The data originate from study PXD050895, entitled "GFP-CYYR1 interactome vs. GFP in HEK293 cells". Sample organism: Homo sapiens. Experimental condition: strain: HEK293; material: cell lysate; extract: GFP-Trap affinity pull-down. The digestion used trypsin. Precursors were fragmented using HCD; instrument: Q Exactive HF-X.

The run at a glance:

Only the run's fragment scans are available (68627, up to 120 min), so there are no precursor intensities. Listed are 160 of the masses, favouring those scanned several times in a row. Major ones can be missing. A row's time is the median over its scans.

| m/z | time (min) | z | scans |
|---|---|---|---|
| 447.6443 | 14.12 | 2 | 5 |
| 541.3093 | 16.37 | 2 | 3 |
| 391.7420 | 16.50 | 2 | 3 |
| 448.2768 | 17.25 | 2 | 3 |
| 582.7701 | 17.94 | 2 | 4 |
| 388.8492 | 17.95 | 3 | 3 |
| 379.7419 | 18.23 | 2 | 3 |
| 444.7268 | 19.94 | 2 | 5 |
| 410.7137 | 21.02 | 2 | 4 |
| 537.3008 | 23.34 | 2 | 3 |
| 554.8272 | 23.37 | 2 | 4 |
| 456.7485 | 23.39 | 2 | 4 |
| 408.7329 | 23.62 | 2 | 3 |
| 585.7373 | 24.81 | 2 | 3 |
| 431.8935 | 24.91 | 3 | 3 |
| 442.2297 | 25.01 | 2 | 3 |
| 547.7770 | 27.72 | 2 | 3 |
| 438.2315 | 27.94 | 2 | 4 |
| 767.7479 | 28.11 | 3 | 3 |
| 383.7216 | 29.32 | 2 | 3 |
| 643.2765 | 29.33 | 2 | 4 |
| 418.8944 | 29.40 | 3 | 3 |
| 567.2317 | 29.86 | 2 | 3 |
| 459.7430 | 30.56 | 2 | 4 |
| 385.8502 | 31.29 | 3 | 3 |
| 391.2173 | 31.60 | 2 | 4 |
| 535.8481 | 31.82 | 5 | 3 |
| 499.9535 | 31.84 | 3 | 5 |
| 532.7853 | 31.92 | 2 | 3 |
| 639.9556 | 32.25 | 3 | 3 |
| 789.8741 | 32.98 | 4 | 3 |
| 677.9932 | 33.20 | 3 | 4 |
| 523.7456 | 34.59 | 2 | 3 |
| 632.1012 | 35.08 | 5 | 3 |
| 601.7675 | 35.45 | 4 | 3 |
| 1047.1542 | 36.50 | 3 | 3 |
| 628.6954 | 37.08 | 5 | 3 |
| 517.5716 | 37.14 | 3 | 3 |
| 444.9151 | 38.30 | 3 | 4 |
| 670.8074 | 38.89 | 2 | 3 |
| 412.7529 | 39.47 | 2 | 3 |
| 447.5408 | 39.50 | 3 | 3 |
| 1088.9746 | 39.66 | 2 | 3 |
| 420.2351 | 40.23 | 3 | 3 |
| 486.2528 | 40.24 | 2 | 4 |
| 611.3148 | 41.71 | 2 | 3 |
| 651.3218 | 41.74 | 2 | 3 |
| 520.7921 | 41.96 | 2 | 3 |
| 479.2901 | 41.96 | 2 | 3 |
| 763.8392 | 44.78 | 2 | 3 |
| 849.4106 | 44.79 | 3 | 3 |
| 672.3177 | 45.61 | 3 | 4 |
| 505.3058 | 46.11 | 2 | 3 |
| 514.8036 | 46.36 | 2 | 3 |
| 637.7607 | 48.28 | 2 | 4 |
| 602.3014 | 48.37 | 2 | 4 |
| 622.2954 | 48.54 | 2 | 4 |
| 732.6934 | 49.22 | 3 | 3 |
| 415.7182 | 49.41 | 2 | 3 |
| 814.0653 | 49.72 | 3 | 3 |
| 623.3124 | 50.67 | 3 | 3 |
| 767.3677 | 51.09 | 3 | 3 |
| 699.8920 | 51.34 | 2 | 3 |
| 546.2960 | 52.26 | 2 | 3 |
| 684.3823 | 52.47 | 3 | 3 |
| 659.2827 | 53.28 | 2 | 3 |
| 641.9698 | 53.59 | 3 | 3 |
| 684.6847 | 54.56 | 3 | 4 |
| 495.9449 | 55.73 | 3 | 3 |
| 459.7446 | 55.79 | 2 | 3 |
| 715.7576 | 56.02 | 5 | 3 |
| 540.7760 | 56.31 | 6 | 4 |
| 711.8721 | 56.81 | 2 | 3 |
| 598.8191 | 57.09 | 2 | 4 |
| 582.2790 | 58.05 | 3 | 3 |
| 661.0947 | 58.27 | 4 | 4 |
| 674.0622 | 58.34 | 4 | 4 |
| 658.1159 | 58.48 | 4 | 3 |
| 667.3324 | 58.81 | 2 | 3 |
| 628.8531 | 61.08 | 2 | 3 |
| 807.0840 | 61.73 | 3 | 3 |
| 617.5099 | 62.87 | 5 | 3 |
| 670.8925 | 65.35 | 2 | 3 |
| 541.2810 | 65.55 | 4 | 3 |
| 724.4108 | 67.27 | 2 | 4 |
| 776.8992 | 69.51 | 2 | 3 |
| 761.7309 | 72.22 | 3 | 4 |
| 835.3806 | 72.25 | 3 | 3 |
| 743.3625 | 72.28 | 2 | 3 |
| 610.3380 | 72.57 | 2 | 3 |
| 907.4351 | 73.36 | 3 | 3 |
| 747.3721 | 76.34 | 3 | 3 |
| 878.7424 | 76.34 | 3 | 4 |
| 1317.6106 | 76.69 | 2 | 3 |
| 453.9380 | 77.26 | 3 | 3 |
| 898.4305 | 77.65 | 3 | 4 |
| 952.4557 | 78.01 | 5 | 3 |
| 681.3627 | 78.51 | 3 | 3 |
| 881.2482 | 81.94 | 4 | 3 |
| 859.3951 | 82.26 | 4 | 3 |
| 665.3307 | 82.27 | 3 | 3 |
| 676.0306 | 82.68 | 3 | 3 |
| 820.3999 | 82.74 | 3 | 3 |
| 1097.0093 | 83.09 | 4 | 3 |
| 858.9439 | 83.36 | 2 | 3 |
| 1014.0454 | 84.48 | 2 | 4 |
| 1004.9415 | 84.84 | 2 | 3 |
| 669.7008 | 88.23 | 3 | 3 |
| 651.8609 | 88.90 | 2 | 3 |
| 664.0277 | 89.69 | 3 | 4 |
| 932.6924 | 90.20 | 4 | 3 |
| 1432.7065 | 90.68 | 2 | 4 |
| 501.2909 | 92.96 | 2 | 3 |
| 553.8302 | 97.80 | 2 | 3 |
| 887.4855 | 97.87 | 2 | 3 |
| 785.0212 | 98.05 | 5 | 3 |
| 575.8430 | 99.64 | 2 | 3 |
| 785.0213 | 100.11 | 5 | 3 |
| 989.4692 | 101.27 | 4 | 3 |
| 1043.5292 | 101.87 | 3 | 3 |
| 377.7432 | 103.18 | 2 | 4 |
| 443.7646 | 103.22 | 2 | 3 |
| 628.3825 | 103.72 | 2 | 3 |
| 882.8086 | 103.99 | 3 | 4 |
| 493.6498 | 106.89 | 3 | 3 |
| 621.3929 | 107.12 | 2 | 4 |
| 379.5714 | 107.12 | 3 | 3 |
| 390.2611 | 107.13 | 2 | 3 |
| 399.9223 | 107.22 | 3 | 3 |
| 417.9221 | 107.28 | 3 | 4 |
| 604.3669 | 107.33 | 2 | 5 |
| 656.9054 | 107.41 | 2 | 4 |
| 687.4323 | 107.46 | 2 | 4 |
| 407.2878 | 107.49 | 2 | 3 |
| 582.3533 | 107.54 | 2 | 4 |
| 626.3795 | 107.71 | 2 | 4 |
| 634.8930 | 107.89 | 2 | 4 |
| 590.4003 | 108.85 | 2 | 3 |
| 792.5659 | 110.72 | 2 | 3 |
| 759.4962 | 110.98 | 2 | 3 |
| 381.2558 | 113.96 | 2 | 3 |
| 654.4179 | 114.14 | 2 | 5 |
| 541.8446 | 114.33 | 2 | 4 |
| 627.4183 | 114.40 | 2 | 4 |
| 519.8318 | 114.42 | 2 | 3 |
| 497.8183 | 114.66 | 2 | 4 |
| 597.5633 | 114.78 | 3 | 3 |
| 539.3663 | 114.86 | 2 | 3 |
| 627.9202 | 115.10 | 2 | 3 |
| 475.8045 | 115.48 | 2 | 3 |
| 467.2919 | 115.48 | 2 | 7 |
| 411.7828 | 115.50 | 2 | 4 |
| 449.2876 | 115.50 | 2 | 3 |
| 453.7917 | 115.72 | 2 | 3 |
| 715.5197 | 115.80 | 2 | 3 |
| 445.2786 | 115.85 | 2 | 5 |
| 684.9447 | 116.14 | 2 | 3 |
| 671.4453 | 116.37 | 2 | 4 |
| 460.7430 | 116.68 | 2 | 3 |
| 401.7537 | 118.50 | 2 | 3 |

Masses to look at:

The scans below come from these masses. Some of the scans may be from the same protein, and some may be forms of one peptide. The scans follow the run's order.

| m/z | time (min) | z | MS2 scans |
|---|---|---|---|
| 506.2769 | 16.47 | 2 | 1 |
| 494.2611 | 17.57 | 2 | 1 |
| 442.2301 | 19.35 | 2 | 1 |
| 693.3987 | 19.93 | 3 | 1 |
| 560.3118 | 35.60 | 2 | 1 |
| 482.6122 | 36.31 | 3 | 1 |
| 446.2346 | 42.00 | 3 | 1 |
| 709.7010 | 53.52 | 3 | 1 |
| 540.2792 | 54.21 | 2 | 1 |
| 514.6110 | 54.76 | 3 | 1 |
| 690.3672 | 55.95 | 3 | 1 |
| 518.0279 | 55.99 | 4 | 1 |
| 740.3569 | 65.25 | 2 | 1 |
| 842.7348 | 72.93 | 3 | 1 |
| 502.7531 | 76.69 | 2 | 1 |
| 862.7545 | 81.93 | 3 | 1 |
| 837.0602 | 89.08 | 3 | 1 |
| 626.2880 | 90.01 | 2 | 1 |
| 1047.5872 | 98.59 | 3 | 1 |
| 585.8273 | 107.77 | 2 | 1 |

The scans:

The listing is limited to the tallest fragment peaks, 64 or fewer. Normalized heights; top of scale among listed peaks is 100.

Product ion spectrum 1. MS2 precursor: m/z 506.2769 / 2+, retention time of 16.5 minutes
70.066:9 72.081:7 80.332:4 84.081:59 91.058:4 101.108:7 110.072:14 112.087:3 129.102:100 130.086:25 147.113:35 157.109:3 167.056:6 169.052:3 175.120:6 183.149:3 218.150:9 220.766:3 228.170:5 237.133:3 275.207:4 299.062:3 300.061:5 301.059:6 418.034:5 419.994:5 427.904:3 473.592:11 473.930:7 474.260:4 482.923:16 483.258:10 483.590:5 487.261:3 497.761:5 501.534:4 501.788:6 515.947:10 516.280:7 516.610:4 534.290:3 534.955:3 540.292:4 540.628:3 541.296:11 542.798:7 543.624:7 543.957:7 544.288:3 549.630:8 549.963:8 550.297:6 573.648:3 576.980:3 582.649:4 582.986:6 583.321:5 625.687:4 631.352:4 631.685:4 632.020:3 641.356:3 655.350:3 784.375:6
ID: KVDQPPEAK
Conf.: very high
From: Heat shock protein 105 kDa (HSPH1, Q92598)
Marked peaks: 147.11: y1 | 218.15: y2 | 541.30: y5 | 784.38: y7 | 228.17: b2 | 129.10: y1-H2O | 130.09: y1-NH3 | 550.30: b5-H2O | 101.11: a1 | 497.76: parent-NH3^2+ | 70.07: immonium P | 72.08: immonium V | 84.08: immonium K-NH3

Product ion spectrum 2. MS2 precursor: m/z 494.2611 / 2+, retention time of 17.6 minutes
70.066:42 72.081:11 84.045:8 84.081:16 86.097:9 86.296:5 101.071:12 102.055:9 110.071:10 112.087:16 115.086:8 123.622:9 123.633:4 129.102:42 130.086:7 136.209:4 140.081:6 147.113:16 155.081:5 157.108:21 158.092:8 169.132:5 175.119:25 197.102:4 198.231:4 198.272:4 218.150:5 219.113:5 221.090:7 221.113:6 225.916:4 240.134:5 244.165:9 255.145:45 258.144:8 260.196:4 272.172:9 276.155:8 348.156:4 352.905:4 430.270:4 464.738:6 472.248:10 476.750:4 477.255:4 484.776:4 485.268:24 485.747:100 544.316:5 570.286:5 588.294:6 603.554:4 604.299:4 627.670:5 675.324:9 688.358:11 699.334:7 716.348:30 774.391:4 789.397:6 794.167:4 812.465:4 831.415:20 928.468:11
ID: RGVACTQPR
Conf.: very high
From: ATP-dependent RNA helicase DHX15 (DHX15, O43143)
Marked peaks: 175.12: y1 | 272.17: y2 | 675.32: y6 | 774.39: y7 | 831.42: y8 | 588.29: b6 | 716.35: b7 | 157.11: y1-H2O | 158.09: y1-NH3 | 255.15: y2-NH3 | 197.10: b2-NH3 | 570.29: b6-H2O | 688.36: a7 | 485.75: parent-NH3^2+ | 70.07: immonium P | 72.08: immonium V | 84.05: immonium Q-NH3 | 101.07: immonium Q | 112.09: immonium R-NH3

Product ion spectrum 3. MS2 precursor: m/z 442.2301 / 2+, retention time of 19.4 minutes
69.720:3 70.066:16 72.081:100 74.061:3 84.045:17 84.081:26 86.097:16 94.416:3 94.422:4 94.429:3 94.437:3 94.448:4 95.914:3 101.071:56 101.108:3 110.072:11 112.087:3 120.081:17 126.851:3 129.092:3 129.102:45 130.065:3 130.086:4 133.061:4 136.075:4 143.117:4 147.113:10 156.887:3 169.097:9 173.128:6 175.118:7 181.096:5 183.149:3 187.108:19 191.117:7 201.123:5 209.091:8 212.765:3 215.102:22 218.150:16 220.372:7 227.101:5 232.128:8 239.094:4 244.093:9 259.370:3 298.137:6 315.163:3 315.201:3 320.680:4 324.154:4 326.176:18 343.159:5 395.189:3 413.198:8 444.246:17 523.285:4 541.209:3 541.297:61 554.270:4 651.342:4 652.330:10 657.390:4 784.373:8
Relative to scan 1, this peptide measures about 128.09 Da lighter. Shared peaks include scan 1's y1, y2, y5 and y7.
ID: VDQPPEAK
Conf.: very high
From: Heat shock protein 105 kDa (HSPH1, Q92598)
Marked peaks: 147.11: y1 | 218.15: y2 | 444.25: y4 | 541.30: y5 | 784.37: y7 | 215.10: b2 | 343.16: b3 | 129.10: y1-H2O | 130.09: y1-NH3 | 201.12: y2-NH3 | 523.29: y5-H2O | 651.34: y6-H2O | 652.33: y6-NH3 | 326.18: y6-H2O^2+ | 187.11: a2 | 315.16: a3 | 209.09: internal PE-H2O | 227.10: internal PE | 244.09: internal DQ | 298.14: internal PEA | 324.15: internal PPE | 395.19: internal PPEA | 70.07: immonium P | 72.08: immonium V | 84.05: immonium E-H2O | 84.08: immonium K-NH3 | 101.07: immonium Q | 101.11: immonium K

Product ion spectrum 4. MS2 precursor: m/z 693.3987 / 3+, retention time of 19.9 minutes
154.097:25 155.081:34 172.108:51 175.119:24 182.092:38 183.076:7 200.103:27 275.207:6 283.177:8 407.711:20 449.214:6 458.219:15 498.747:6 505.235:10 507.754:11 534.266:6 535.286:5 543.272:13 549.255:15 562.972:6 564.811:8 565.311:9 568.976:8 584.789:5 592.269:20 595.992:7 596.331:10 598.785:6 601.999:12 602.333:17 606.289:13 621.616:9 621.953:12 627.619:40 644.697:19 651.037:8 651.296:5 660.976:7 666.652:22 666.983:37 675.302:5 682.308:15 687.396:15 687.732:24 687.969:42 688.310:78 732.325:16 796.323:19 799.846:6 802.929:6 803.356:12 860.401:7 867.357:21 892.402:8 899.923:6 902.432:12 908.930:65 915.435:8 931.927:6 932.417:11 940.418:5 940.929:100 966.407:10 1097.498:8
ID: GIGTAYEGHVRIPKPAGVKK
Conf.: low
From: Serine/threonine-protein kinase MRCK alpha (CDC42BPA, Q5VT25), if the peptide is right
Marked peaks: 275.21: y2 | 687.40: parent-H2O^3+ | 687.73: parent-NH3^3+

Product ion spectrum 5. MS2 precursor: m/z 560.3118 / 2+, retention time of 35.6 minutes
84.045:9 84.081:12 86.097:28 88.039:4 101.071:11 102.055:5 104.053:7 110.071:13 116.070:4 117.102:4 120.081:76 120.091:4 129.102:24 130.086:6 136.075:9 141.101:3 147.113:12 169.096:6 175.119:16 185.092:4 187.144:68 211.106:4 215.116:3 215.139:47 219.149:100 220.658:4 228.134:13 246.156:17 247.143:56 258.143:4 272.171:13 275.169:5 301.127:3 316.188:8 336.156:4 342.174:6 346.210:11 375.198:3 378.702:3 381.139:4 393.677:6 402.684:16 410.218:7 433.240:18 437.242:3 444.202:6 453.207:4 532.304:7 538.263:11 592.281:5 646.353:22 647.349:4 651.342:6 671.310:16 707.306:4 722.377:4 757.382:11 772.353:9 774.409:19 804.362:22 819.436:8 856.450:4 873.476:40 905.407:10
ID: FVVQNVSAQK
Conf.: very high
From: Heat shock protein 105 kDa (HSPH1, Q92598)
Marked peaks: 147.11: y1 | 275.17: y2 | 433.24: y4 | 532.30: y5 | 646.35: y6 | 873.48: y8 | 437.24: y8^2+ | 247.14: b2 | 346.21: b3 | 774.41: b7 | 129.10: y1-H2O | 130.09: y1-NH3 | 258.14: y2-NH3 | 378.70: y7-H2O^2+ | 856.45: y8-NH3 | 757.38: b7-NH3 | 219.15: a2 | 228.13: internal VQ | 342.17: internal VQN | 84.05: immonium Q-NH3 | 84.08: immonium K-NH3 | 101.07: immonium Q | 120.08: immonium F

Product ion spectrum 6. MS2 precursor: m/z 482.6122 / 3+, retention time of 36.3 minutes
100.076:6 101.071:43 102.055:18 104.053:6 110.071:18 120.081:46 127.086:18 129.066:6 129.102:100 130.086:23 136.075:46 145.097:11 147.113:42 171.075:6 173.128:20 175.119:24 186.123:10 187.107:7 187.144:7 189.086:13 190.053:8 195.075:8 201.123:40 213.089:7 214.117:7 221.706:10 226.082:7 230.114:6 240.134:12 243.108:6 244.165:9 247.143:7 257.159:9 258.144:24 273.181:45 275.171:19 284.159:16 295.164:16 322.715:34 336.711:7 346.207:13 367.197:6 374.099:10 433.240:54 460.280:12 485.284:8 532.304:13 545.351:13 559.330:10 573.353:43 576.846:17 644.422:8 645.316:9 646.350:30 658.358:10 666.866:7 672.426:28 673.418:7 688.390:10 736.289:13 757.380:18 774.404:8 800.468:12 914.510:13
Relative to scan 5, the neutral mass is about 326.21 Da heavier. Shared peaks include that scan's y1, y2, y4, y5 and y6. Moved by the same mass: that scan's b2 to 573.35 (b5 here), b3 to 672.43 (b6 here).
ID: IGRFVVQNVSAQK
Conf.: very high
From: Heat shock protein 105 kDa (HSPH1, Q92598)
Marked peaks: 147.11: y1 | 275.17: y2 | 346.21: y3 | 433.24: y4 | 532.30: y5 | 646.35: y6 | 774.40: y7 | 666.87: y12^2+ | 573.35: b5 | 672.43: b6 | 336.71: b6^2+ | 800.47: b7 | 914.51: b8 | 129.10: y1-H2O | 130.09: y1-NH3 | 257.16: y2-H2O | 258.14: y2-NH3 | 757.38: y7-NH3 | 658.36: y12-NH3^2+ | 545.35: a5 | 644.42: a6 | 101.07: immonium Q | 120.08: immonium F

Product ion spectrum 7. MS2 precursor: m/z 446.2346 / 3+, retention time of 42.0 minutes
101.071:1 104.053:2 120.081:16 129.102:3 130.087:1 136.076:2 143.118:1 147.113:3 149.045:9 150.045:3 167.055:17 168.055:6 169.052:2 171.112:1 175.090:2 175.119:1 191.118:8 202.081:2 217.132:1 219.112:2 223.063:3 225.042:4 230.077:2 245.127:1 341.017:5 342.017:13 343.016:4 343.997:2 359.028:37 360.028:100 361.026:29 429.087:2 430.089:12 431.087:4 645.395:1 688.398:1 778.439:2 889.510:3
ID: AFNDPFIQKEK
Conf.: high
From: Heat shock protein 105 kDa (HSPH1, Q92598)
Marked peaks: 147.11: y1 | 645.40: y5 | 889.51: y7 | 219.11: b2 | 129.10: y1-H2O | 130.09: y1-NH3 | 191.12: a2 | 101.07: immonium Q | 120.08: immonium F

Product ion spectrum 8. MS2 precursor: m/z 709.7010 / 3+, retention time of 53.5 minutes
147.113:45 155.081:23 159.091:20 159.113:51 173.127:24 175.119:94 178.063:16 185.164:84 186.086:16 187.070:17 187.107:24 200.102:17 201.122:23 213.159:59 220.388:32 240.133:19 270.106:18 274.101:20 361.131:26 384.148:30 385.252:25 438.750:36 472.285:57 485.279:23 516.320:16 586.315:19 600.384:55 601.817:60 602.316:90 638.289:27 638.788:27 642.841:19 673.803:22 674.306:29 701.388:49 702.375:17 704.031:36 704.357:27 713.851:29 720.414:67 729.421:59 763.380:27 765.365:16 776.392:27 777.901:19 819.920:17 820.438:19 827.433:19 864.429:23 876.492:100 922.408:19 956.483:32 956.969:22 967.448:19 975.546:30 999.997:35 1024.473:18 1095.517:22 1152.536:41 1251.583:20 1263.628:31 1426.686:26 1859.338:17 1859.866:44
ID: KSSGEIVYCGQVFEKSPLR
Conf.: very high
From: Large ribosomal subunit protein eL20 (RPL18A, Q02543)
Marked peaks: 175.12: y1 | 385.25: y3 | 472.29: y4 | 600.38: y5 | 729.42: y6 | 876.49: y7 | 438.75: y7^2+ | 975.55: y8 | 1263.63: y11 | 1426.69: y12 | 713.85: y12^2+ | 763.38: y13^2+ | 819.92: y14^2+ | 956.48: y17^2+ | 1000.00: y18^2+ | 602.32: b6 | 701.39: b7 | 864.43: b8 | 967.45: b9 | 1024.47: b10 | 1152.54: b11 | 1251.58: b12 | 704.03: parent-NH3^3+ | 185.16: internal IV-CO | 186.09: internal GQ | 187.07: internal GE | 213.16: internal IV | 274.10: internal SGE | 361.13: internal SSGE

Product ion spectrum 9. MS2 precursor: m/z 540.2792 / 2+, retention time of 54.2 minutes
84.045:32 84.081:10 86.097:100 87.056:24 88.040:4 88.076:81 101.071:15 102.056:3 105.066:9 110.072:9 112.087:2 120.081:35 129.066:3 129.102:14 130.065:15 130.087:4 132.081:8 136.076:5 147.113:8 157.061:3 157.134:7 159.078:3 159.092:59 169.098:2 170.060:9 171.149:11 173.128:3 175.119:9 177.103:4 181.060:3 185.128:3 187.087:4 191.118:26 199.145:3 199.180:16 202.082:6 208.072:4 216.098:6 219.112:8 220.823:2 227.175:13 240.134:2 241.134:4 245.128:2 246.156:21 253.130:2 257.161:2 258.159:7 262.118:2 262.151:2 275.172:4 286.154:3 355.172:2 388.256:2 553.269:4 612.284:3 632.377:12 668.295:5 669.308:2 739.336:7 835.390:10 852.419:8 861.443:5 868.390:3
Relative to scan 7, this peptide measures about 257.14 Da lighter. Recurring here: scan 7's b2 and y1. Shifted by that mass: scan 7's y5 to 388.26 (y3 here), y7 to 632.38 (y5 here).
ID: AFNDPFIQK
Conf.: very high
From: Heat shock protein 105 kDa (HSPH1, Q92598)
Marked peaks: 147.11: y1 | 275.17: y2 | 388.26: y3 | 632.38: y5 | 861.44: y7 | 219.11: b2 | 129.10: y1-H2O | 130.09: y1-NH3 | 257.16: y2-H2O | 191.12: a2 | 84.05: immonium Q-NH3 | 84.08: immonium K-NH3 | 86.10: immonium L/I | 87.06: immonium N | 88.04: immonium D | 101.07: immonium Q | 120.08: immonium F
Further peaks fit a co-eluting peptide: LLLADAYSGR [z=2] - 175.12: y1 | 227.18: b2 | 553.27: y5 | 668.30: y6 | 739.34: y7 | 852.42: y8

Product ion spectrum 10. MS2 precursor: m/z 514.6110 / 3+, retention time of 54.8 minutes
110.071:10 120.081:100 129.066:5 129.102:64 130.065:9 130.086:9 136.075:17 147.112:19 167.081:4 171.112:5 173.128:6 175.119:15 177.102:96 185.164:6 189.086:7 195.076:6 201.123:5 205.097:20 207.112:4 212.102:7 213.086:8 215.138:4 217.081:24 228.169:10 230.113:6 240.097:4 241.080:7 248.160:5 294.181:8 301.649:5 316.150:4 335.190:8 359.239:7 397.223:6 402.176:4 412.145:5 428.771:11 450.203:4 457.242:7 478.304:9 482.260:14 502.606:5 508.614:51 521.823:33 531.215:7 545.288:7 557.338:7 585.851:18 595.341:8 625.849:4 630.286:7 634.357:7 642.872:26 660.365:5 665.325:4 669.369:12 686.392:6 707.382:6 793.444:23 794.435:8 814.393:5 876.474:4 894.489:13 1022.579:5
ID: GFSEVKTPTLFSTK
Conf.: very high
From: Threonine--tRNA ligase, mitochondrial (TARS2, Q9BW92)
Marked peaks: 147.11: y1 | 248.16: y2 | 335.19: y3 | 482.26: y4 | 595.34: y5 | 793.44: y7 | 397.22: y7^2+ | 894.49: y8 | 1022.58: y9 | 625.85: y11^2+ | 669.37: y12^2+ | 205.10: b2 | 129.10: y1-H2O | 130.09: y1-NH3 | 876.47: y8-H2O | 660.37: y12-H2O^2+ | 177.10: a2 | 508.61: parent-H2O^3+ | 189.09: internal ST | 215.14: internal TL | 217.08: internal SE | 228.17: internal VK | 316.15: internal SEV | 120.08: immonium F
Further peaks fit a co-eluting peptide: TYHEVVDEIYFK [z=3] - 294.18: y2 | 402.18: b3 | 457.24: y3 | 531.22: b4 | 630.29: b5 | 814.39: y6

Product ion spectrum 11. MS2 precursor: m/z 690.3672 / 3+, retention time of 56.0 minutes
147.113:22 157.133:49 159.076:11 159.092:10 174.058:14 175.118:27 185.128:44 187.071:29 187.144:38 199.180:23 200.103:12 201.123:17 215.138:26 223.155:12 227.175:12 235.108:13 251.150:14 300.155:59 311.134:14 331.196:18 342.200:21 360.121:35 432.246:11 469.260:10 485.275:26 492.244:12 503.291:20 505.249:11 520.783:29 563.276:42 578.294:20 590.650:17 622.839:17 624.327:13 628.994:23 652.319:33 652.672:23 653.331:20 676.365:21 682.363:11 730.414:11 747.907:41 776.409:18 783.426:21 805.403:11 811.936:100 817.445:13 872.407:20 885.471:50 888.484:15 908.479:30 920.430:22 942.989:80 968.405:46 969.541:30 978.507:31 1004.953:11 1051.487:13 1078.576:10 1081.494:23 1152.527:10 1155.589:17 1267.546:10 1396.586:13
ID: LADFGALHRAEASGGLGGLTR
Conf.: very high
From: Threonine--tRNA ligase, mitochondrial (TARS2, Q9BW92)
Marked peaks: 175.12: y1 | 503.29: y5 | 730.41: y8 | 817.45: y9 | 888.48: y10 | 622.84: y13^2+ | 747.91: y15^2+ | 783.43: y16^2+ | 811.94: y17^2+ | 885.47: y18^2+ | 590.65: y18^3+ | 942.99: y19^2+ | 628.99: y19^3+ | 978.51: y20^2+ | 652.67: y20^3+ | 185.13: b2 | 300.16: b3 | 485.28: y5-H2O | 682.36: y14-H2O^2+ | 157.13: a2 | 159.08: internal AS | 187.07: internal AD | 187.14: internal LT-CO | 215.14: internal LT | 223.16: internal LH-CO | 251.15: internal LH

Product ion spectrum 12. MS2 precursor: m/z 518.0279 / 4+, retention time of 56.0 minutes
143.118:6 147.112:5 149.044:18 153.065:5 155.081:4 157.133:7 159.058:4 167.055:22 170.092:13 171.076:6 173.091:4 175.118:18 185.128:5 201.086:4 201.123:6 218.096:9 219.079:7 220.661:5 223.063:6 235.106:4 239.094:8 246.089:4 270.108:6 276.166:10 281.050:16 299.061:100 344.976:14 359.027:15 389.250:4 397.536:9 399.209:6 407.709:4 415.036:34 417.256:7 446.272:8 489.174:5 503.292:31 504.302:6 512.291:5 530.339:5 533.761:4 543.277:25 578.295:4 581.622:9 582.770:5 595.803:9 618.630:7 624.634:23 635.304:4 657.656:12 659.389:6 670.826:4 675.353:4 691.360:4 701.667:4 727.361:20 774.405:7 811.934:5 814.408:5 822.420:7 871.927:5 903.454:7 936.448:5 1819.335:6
The same neutral mass as scan 11, at another charge and at about the same time. The peaks in common include scan 11's b2, y1, y5 and y17^2+.
ID: LADFGALHRAEASGGLGGLTR
Conf.: high
From: Threonine--tRNA ligase, mitochondrial (TARS2, Q9BW92)
Marked peaks: 175.12: y1 | 276.17: y2 | 389.25: y3 | 446.27: y4 | 503.29: y5 | 691.36: y14^2+ | 811.93: y17^2+ | 185.13: b2 | 727.36: b15^2+ | 157.13: a2

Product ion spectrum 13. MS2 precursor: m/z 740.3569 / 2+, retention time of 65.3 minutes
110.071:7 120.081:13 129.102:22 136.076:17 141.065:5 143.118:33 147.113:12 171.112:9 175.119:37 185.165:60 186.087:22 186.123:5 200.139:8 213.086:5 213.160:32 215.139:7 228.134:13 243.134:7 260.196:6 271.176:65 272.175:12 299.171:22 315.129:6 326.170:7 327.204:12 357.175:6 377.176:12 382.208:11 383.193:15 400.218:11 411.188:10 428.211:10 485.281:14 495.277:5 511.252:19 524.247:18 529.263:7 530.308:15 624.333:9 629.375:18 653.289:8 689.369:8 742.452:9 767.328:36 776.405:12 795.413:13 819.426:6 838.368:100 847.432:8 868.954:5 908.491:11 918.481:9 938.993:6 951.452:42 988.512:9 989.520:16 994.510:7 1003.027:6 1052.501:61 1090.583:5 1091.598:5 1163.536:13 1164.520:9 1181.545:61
ID: AGGIETIANEFSDR
Conf.: very high
From: Heat shock protein 105 kDa (HSPH1, Q92598)
Marked peaks: 175.12: y1 | 377.18: y3 | 524.25: y4 | 653.29: y5 | 767.33: y6 | 838.37: y7 | 951.45: y8 | 1052.50: y9 | 1181.55: y10 | 186.09: b3 | 299.17: b4 | 428.21: b5 | 529.26: b6 | 1163.54: y10-H2O | 1164.52: y10-NH3 | 511.25: b6-H2O | 624.33: b7-H2O | 271.18: a4 | 400.22: a5 | 143.12: internal GI-CO | 171.11: internal GI | 215.14: internal TI | 228.13: internal GGI | 243.13: internal IE | 315.13: internal ANE | 357.18: internal GGIE | 120.08: immonium F

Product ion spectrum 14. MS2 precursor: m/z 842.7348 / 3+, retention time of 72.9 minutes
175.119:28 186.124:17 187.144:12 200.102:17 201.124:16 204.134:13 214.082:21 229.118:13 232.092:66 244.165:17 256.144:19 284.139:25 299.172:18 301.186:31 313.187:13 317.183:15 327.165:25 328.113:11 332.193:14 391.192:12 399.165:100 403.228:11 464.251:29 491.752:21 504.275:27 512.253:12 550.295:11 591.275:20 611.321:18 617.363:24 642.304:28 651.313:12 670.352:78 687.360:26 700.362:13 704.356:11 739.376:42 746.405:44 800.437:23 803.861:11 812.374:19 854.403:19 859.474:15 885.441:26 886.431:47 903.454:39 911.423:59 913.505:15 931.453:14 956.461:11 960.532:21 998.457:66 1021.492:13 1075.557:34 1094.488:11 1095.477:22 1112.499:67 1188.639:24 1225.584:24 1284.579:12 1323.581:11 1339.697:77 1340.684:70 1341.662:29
ID: QALKEFGEPWDLNSGDGAFYGPK
Conf.: very high
From: Threonine--tRNA ligase, mitochondrial (TARS2, Q9BW92)
Marked peaks: 244.17: y2 | 301.19: y3 | 464.25: y4 | 611.32: y5 | 739.38: y7 | 854.40: y8 | 911.42: y9 | 998.46: y10 | 1112.50: y11 | 1225.58: y12 | 812.37: y15^2+ | 200.10: b2 | 313.19: b3 | 903.45: b8 | 651.31: b11^2+ | 1094.49: y11-H2O | 1095.48: y11-NH3 | 1323.58: y13-NH3 | 803.86: y15-NH3^2+ | 700.36: b6-NH3 | 885.44: b8-H2O | 886.43: b8-NH3 | 491.75: b9-H2O^2+ | 1284.58: b11-NH3 | 642.30: b11-H2O^2+ | 399.17: internal PWD | 512.25: internal PWDL

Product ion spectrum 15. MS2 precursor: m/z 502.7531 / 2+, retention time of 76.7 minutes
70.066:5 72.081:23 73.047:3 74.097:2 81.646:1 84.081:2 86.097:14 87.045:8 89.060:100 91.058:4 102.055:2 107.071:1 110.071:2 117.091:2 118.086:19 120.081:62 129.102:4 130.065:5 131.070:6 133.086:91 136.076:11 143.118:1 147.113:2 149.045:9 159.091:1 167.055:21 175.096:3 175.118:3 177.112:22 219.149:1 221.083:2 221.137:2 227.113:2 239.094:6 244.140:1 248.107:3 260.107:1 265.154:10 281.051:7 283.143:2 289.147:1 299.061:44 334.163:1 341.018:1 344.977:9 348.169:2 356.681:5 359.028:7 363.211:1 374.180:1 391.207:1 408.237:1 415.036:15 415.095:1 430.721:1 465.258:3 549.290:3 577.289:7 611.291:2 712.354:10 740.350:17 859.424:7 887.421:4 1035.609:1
ID: SRFWYFV
Conf.: low
From: Large ribosomal subunit protein eL20 (RPL18A, Q02543), if the peptide is right
Marked peaks: 118.09: y1 | 265.15: y2 | 244.14: b2 | 391.21: b3 | 577.29: b4 | 289.15: b4^2+ | 740.35: b5 | 887.42: b6 | 227.11: b2-NH3 | 374.18: b3-NH3 | 363.21: a3 | 549.29: a4 | 712.35: a5 | 859.42: a6 | 72.08: immonium V | 120.08: immonium F | 136.08: immonium Y | 159.09: immonium W

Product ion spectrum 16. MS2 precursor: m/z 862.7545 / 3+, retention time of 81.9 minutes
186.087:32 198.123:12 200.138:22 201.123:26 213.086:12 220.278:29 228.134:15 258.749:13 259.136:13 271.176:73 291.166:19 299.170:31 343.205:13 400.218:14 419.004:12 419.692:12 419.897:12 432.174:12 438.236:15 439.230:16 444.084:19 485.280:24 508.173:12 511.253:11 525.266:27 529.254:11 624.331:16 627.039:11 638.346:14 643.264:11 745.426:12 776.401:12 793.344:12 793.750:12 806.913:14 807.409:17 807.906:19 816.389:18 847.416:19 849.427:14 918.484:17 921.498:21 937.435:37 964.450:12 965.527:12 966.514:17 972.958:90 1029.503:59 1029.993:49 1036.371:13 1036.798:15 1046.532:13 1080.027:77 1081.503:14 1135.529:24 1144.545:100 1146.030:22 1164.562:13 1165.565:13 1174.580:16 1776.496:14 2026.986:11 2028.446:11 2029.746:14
Compared with scan 13, the neutral mass is about 1106.54 Da heavier. Shared peaks include that scan's b3, b4 and b6.
ID: AGGIETIANEFSDRCTPSVISFGSK
Conf.: high
From: Heat shock protein 105 kDa (HSPH1, Q92598)
Marked peaks: 291.17: y3 | 438.24: y4 | 525.27: y5 | 638.35: y6 | 921.50: y9 | 937.44: y17^2+ | 972.96: y18^2+ | 1029.50: y19^2+ | 1080.03: y20^2+ | 1144.55: y21^2+ | 186.09: b3 | 299.17: b4 | 529.25: b6 | 807.41: y8-NH3 | 964.45: y18-NH3^2+ | 1135.53: y21-H2O^2+ | 511.25: b6-H2O | 624.33: b7-H2O | 271.18: a4 | 201.12: internal IS | 228.13: internal GGI | 400.22: internal TIAN

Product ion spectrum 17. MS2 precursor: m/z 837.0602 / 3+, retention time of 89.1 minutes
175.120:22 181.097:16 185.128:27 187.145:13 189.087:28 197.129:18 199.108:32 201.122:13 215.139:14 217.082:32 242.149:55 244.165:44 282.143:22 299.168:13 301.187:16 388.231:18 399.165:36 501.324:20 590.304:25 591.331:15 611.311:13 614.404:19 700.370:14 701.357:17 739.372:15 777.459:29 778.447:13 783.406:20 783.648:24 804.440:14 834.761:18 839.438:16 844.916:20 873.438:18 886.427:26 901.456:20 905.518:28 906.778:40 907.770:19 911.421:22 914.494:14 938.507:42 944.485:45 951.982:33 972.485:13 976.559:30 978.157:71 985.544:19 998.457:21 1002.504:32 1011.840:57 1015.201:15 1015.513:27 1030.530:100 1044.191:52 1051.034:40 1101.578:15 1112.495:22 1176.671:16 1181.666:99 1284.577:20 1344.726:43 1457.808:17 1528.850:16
Compared with scan 14, this peptide measures about 17.02 Da lighter. Shared peaks include that scan's y2, y3, y5, y7, y9, y10 and y11. Moved by the same mass: scan 14's b8 to 886.43.
ID: (pyro)-QALKEFGEPWDLNSGDGAFYGPK
Conf.: high
From: Threonine--tRNA ligase, mitochondrial (TARS2, Q9BW92)
Marked peaks: 244.17: y2 | 301.19: y3 | 611.31: y5 | 739.37: y7 | 911.42: y9 | 998.46: y10 | 1112.50: y11 | 700.37: b6 | 886.43: b8 | 1284.58: b11

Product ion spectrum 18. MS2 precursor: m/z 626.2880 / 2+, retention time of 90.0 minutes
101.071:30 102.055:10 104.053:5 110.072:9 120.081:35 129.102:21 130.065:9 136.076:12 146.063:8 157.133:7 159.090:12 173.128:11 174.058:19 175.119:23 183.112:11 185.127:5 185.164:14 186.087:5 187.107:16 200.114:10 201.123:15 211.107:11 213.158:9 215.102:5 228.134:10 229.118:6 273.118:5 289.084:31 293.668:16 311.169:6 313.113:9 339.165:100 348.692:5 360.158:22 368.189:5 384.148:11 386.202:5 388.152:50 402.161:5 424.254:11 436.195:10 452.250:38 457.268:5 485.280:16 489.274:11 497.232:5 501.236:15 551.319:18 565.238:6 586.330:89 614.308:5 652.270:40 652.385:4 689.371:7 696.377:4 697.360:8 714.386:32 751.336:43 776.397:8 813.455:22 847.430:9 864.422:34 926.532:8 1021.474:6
ID: (ac)-MDVLVSECSAR
Conf.: very high
From: Arginine--tRNA ligase, cytoplasmic (RARS1, P54136)
Marked peaks: 175.12: y1 | 436.20: y4 | 565.24: y5 | 652.27: y6 | 751.34: y7 | 864.42: y8 | 174.06: b1 | 289.08: b2 | 388.15: b3 | 501.24: b4 | 146.06: a1 | 360.16: a3 | 102.06: immonium E | 104.05: immonium M

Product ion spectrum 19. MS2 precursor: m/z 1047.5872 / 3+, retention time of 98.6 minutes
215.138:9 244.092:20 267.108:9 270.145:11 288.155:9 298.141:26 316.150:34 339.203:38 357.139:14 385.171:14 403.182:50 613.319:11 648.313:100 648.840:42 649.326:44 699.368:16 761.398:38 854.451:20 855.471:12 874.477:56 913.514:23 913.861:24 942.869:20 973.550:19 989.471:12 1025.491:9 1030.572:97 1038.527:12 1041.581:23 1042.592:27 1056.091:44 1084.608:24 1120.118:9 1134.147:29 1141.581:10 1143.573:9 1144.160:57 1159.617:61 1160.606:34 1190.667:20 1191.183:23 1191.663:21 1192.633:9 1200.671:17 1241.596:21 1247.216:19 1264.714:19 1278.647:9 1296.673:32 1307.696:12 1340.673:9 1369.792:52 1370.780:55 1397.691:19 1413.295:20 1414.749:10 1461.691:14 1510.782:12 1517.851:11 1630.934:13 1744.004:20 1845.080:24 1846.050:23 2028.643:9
ID: (ac)-SSVSPIQIPSRLPLLLTHEGVLLPGSTMR
Conf.: very high
From: Lon protease homolog 2, peroxisomal (LONP2, Q86WA8)
Marked peaks: 648.31: y6 | 761.40: y7 | 874.48: y8 | 973.55: y9 | 1030.57: y10 | 1159.62: y11 | 1296.67: y12 | 648.84: y12^2+ | 699.37: y13^2+ | 1510.78: y14 | 1144.16: y21^2+ | 1200.67: y22^2+ | 1264.71: y23^2+ | 1369.79: y25^2+ | 1413.30: y26^2+ | 316.15: b3 | 403.18: b4 | 613.32: b6 | 854.45: b8 | 1038.53: b10 | 1517.85: b14 | 1630.93: b15 | 1744.00: b16 | 1845.08: b17 | 1056.09: b19^2+ | 1084.61: b20^2+ | 1134.15: b21^2+ | 1190.67: b22^2+ | 1247.22: b23^2+ | 1141.58: y11-H2O | 1278.65: y12-H2O | 298.14: b3-H2O | 385.17: b4-H2O | 288.16: a3 | 1041.58: parent-H2O^3+ | 215.14: internal LT | 267.11: internal HE | 339.20: internal PIQ

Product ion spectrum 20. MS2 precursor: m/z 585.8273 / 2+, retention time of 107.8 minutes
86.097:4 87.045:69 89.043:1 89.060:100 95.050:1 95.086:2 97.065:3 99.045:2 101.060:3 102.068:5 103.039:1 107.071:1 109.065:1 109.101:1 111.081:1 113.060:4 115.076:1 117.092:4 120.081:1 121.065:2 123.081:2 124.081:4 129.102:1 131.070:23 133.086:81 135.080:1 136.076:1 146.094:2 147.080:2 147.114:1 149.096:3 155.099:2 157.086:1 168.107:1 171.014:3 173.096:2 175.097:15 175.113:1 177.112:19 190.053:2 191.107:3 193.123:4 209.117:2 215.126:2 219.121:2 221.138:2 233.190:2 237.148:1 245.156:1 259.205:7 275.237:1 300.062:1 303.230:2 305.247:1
ID: AGKYTVSVFAK
Conf.: low
From: Tyrosine-protein kinase BTK (BTK, Q06187), if the peptide is right
Marked peaks: 147.11: y1 | 129.10: y1-H2O | 120.08: immonium F | 136.08: immonium Y

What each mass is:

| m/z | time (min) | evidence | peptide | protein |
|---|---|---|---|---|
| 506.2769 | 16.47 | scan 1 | KVDQPPEAK | HSPH1 |
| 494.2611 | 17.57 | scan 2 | RGVACTQPR | DHX15 |
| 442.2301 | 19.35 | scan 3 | VDQPPEAK | HSPH1 |
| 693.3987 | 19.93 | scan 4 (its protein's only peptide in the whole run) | GIGTAYEGHVRIPKPAGVKK (uncertain) | CDC42BPA, if the peptide is right (rests on one peptide) |
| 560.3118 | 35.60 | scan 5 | FVVQNVSAQK | HSPH1 |
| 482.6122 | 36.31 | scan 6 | IGRFVVQNVSAQK | HSPH1 |
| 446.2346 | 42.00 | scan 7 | AFNDPFIQKEK | HSPH1 |
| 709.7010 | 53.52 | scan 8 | KSSGEIVYCGQVFEKSPLR | RPL18A |
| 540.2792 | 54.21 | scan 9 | AFNDPFIQK | HSPH1 |
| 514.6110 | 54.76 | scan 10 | GFSEVKTPTLFSTK | TARS2 |
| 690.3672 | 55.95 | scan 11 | LADFGALHRAEASGGLGGLTR | TARS2 |
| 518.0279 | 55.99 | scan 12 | LADFGALHRAEASGGLGGLTR | TARS2 |
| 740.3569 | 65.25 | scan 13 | AGGIETIANEFSDR | HSPH1 |
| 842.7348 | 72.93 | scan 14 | QALKEFGEPWDLNSGDGAFYGPK | TARS2 |
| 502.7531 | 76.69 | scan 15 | SRFWYFV (uncertain) | RPL18A, if the peptide is right |
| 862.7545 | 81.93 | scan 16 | AGGIETIANEFSDRCTPSVISFGSK | HSPH1 |
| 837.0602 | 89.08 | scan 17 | (pyro)-QALKEFGEPWDLNSGDGAFYGPK | TARS2 |
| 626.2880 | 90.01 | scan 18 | (ac)-MDVLVSECSAR | RARS1 |
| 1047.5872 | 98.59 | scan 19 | (ac)-SSVSPIQIPSRLPLLLTHEGVLLPGSTMR | LONP2 |
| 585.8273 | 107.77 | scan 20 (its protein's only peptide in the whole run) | AGKYTVSVFAK (uncertain) | BTK, if the peptide is right (rests on one peptide) |

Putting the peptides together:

- Scans 1, 3, 5, 6, 7, 9, 13 and 16: 8 peptides of Heat shock protein 105 kDa (HSPH1, Q92598). These scans cover residues 20-44, 74-84, 459-471 and 577-585 of its 858 residues.
- Scans 10, 11, 12, 14 and 17: 3 peptides of Threonine--tRNA ligase, mitochondrial (TARS2, Q9BW92). These scans cover residues 347-360, 430-450 and 517-539 of its 718 residues.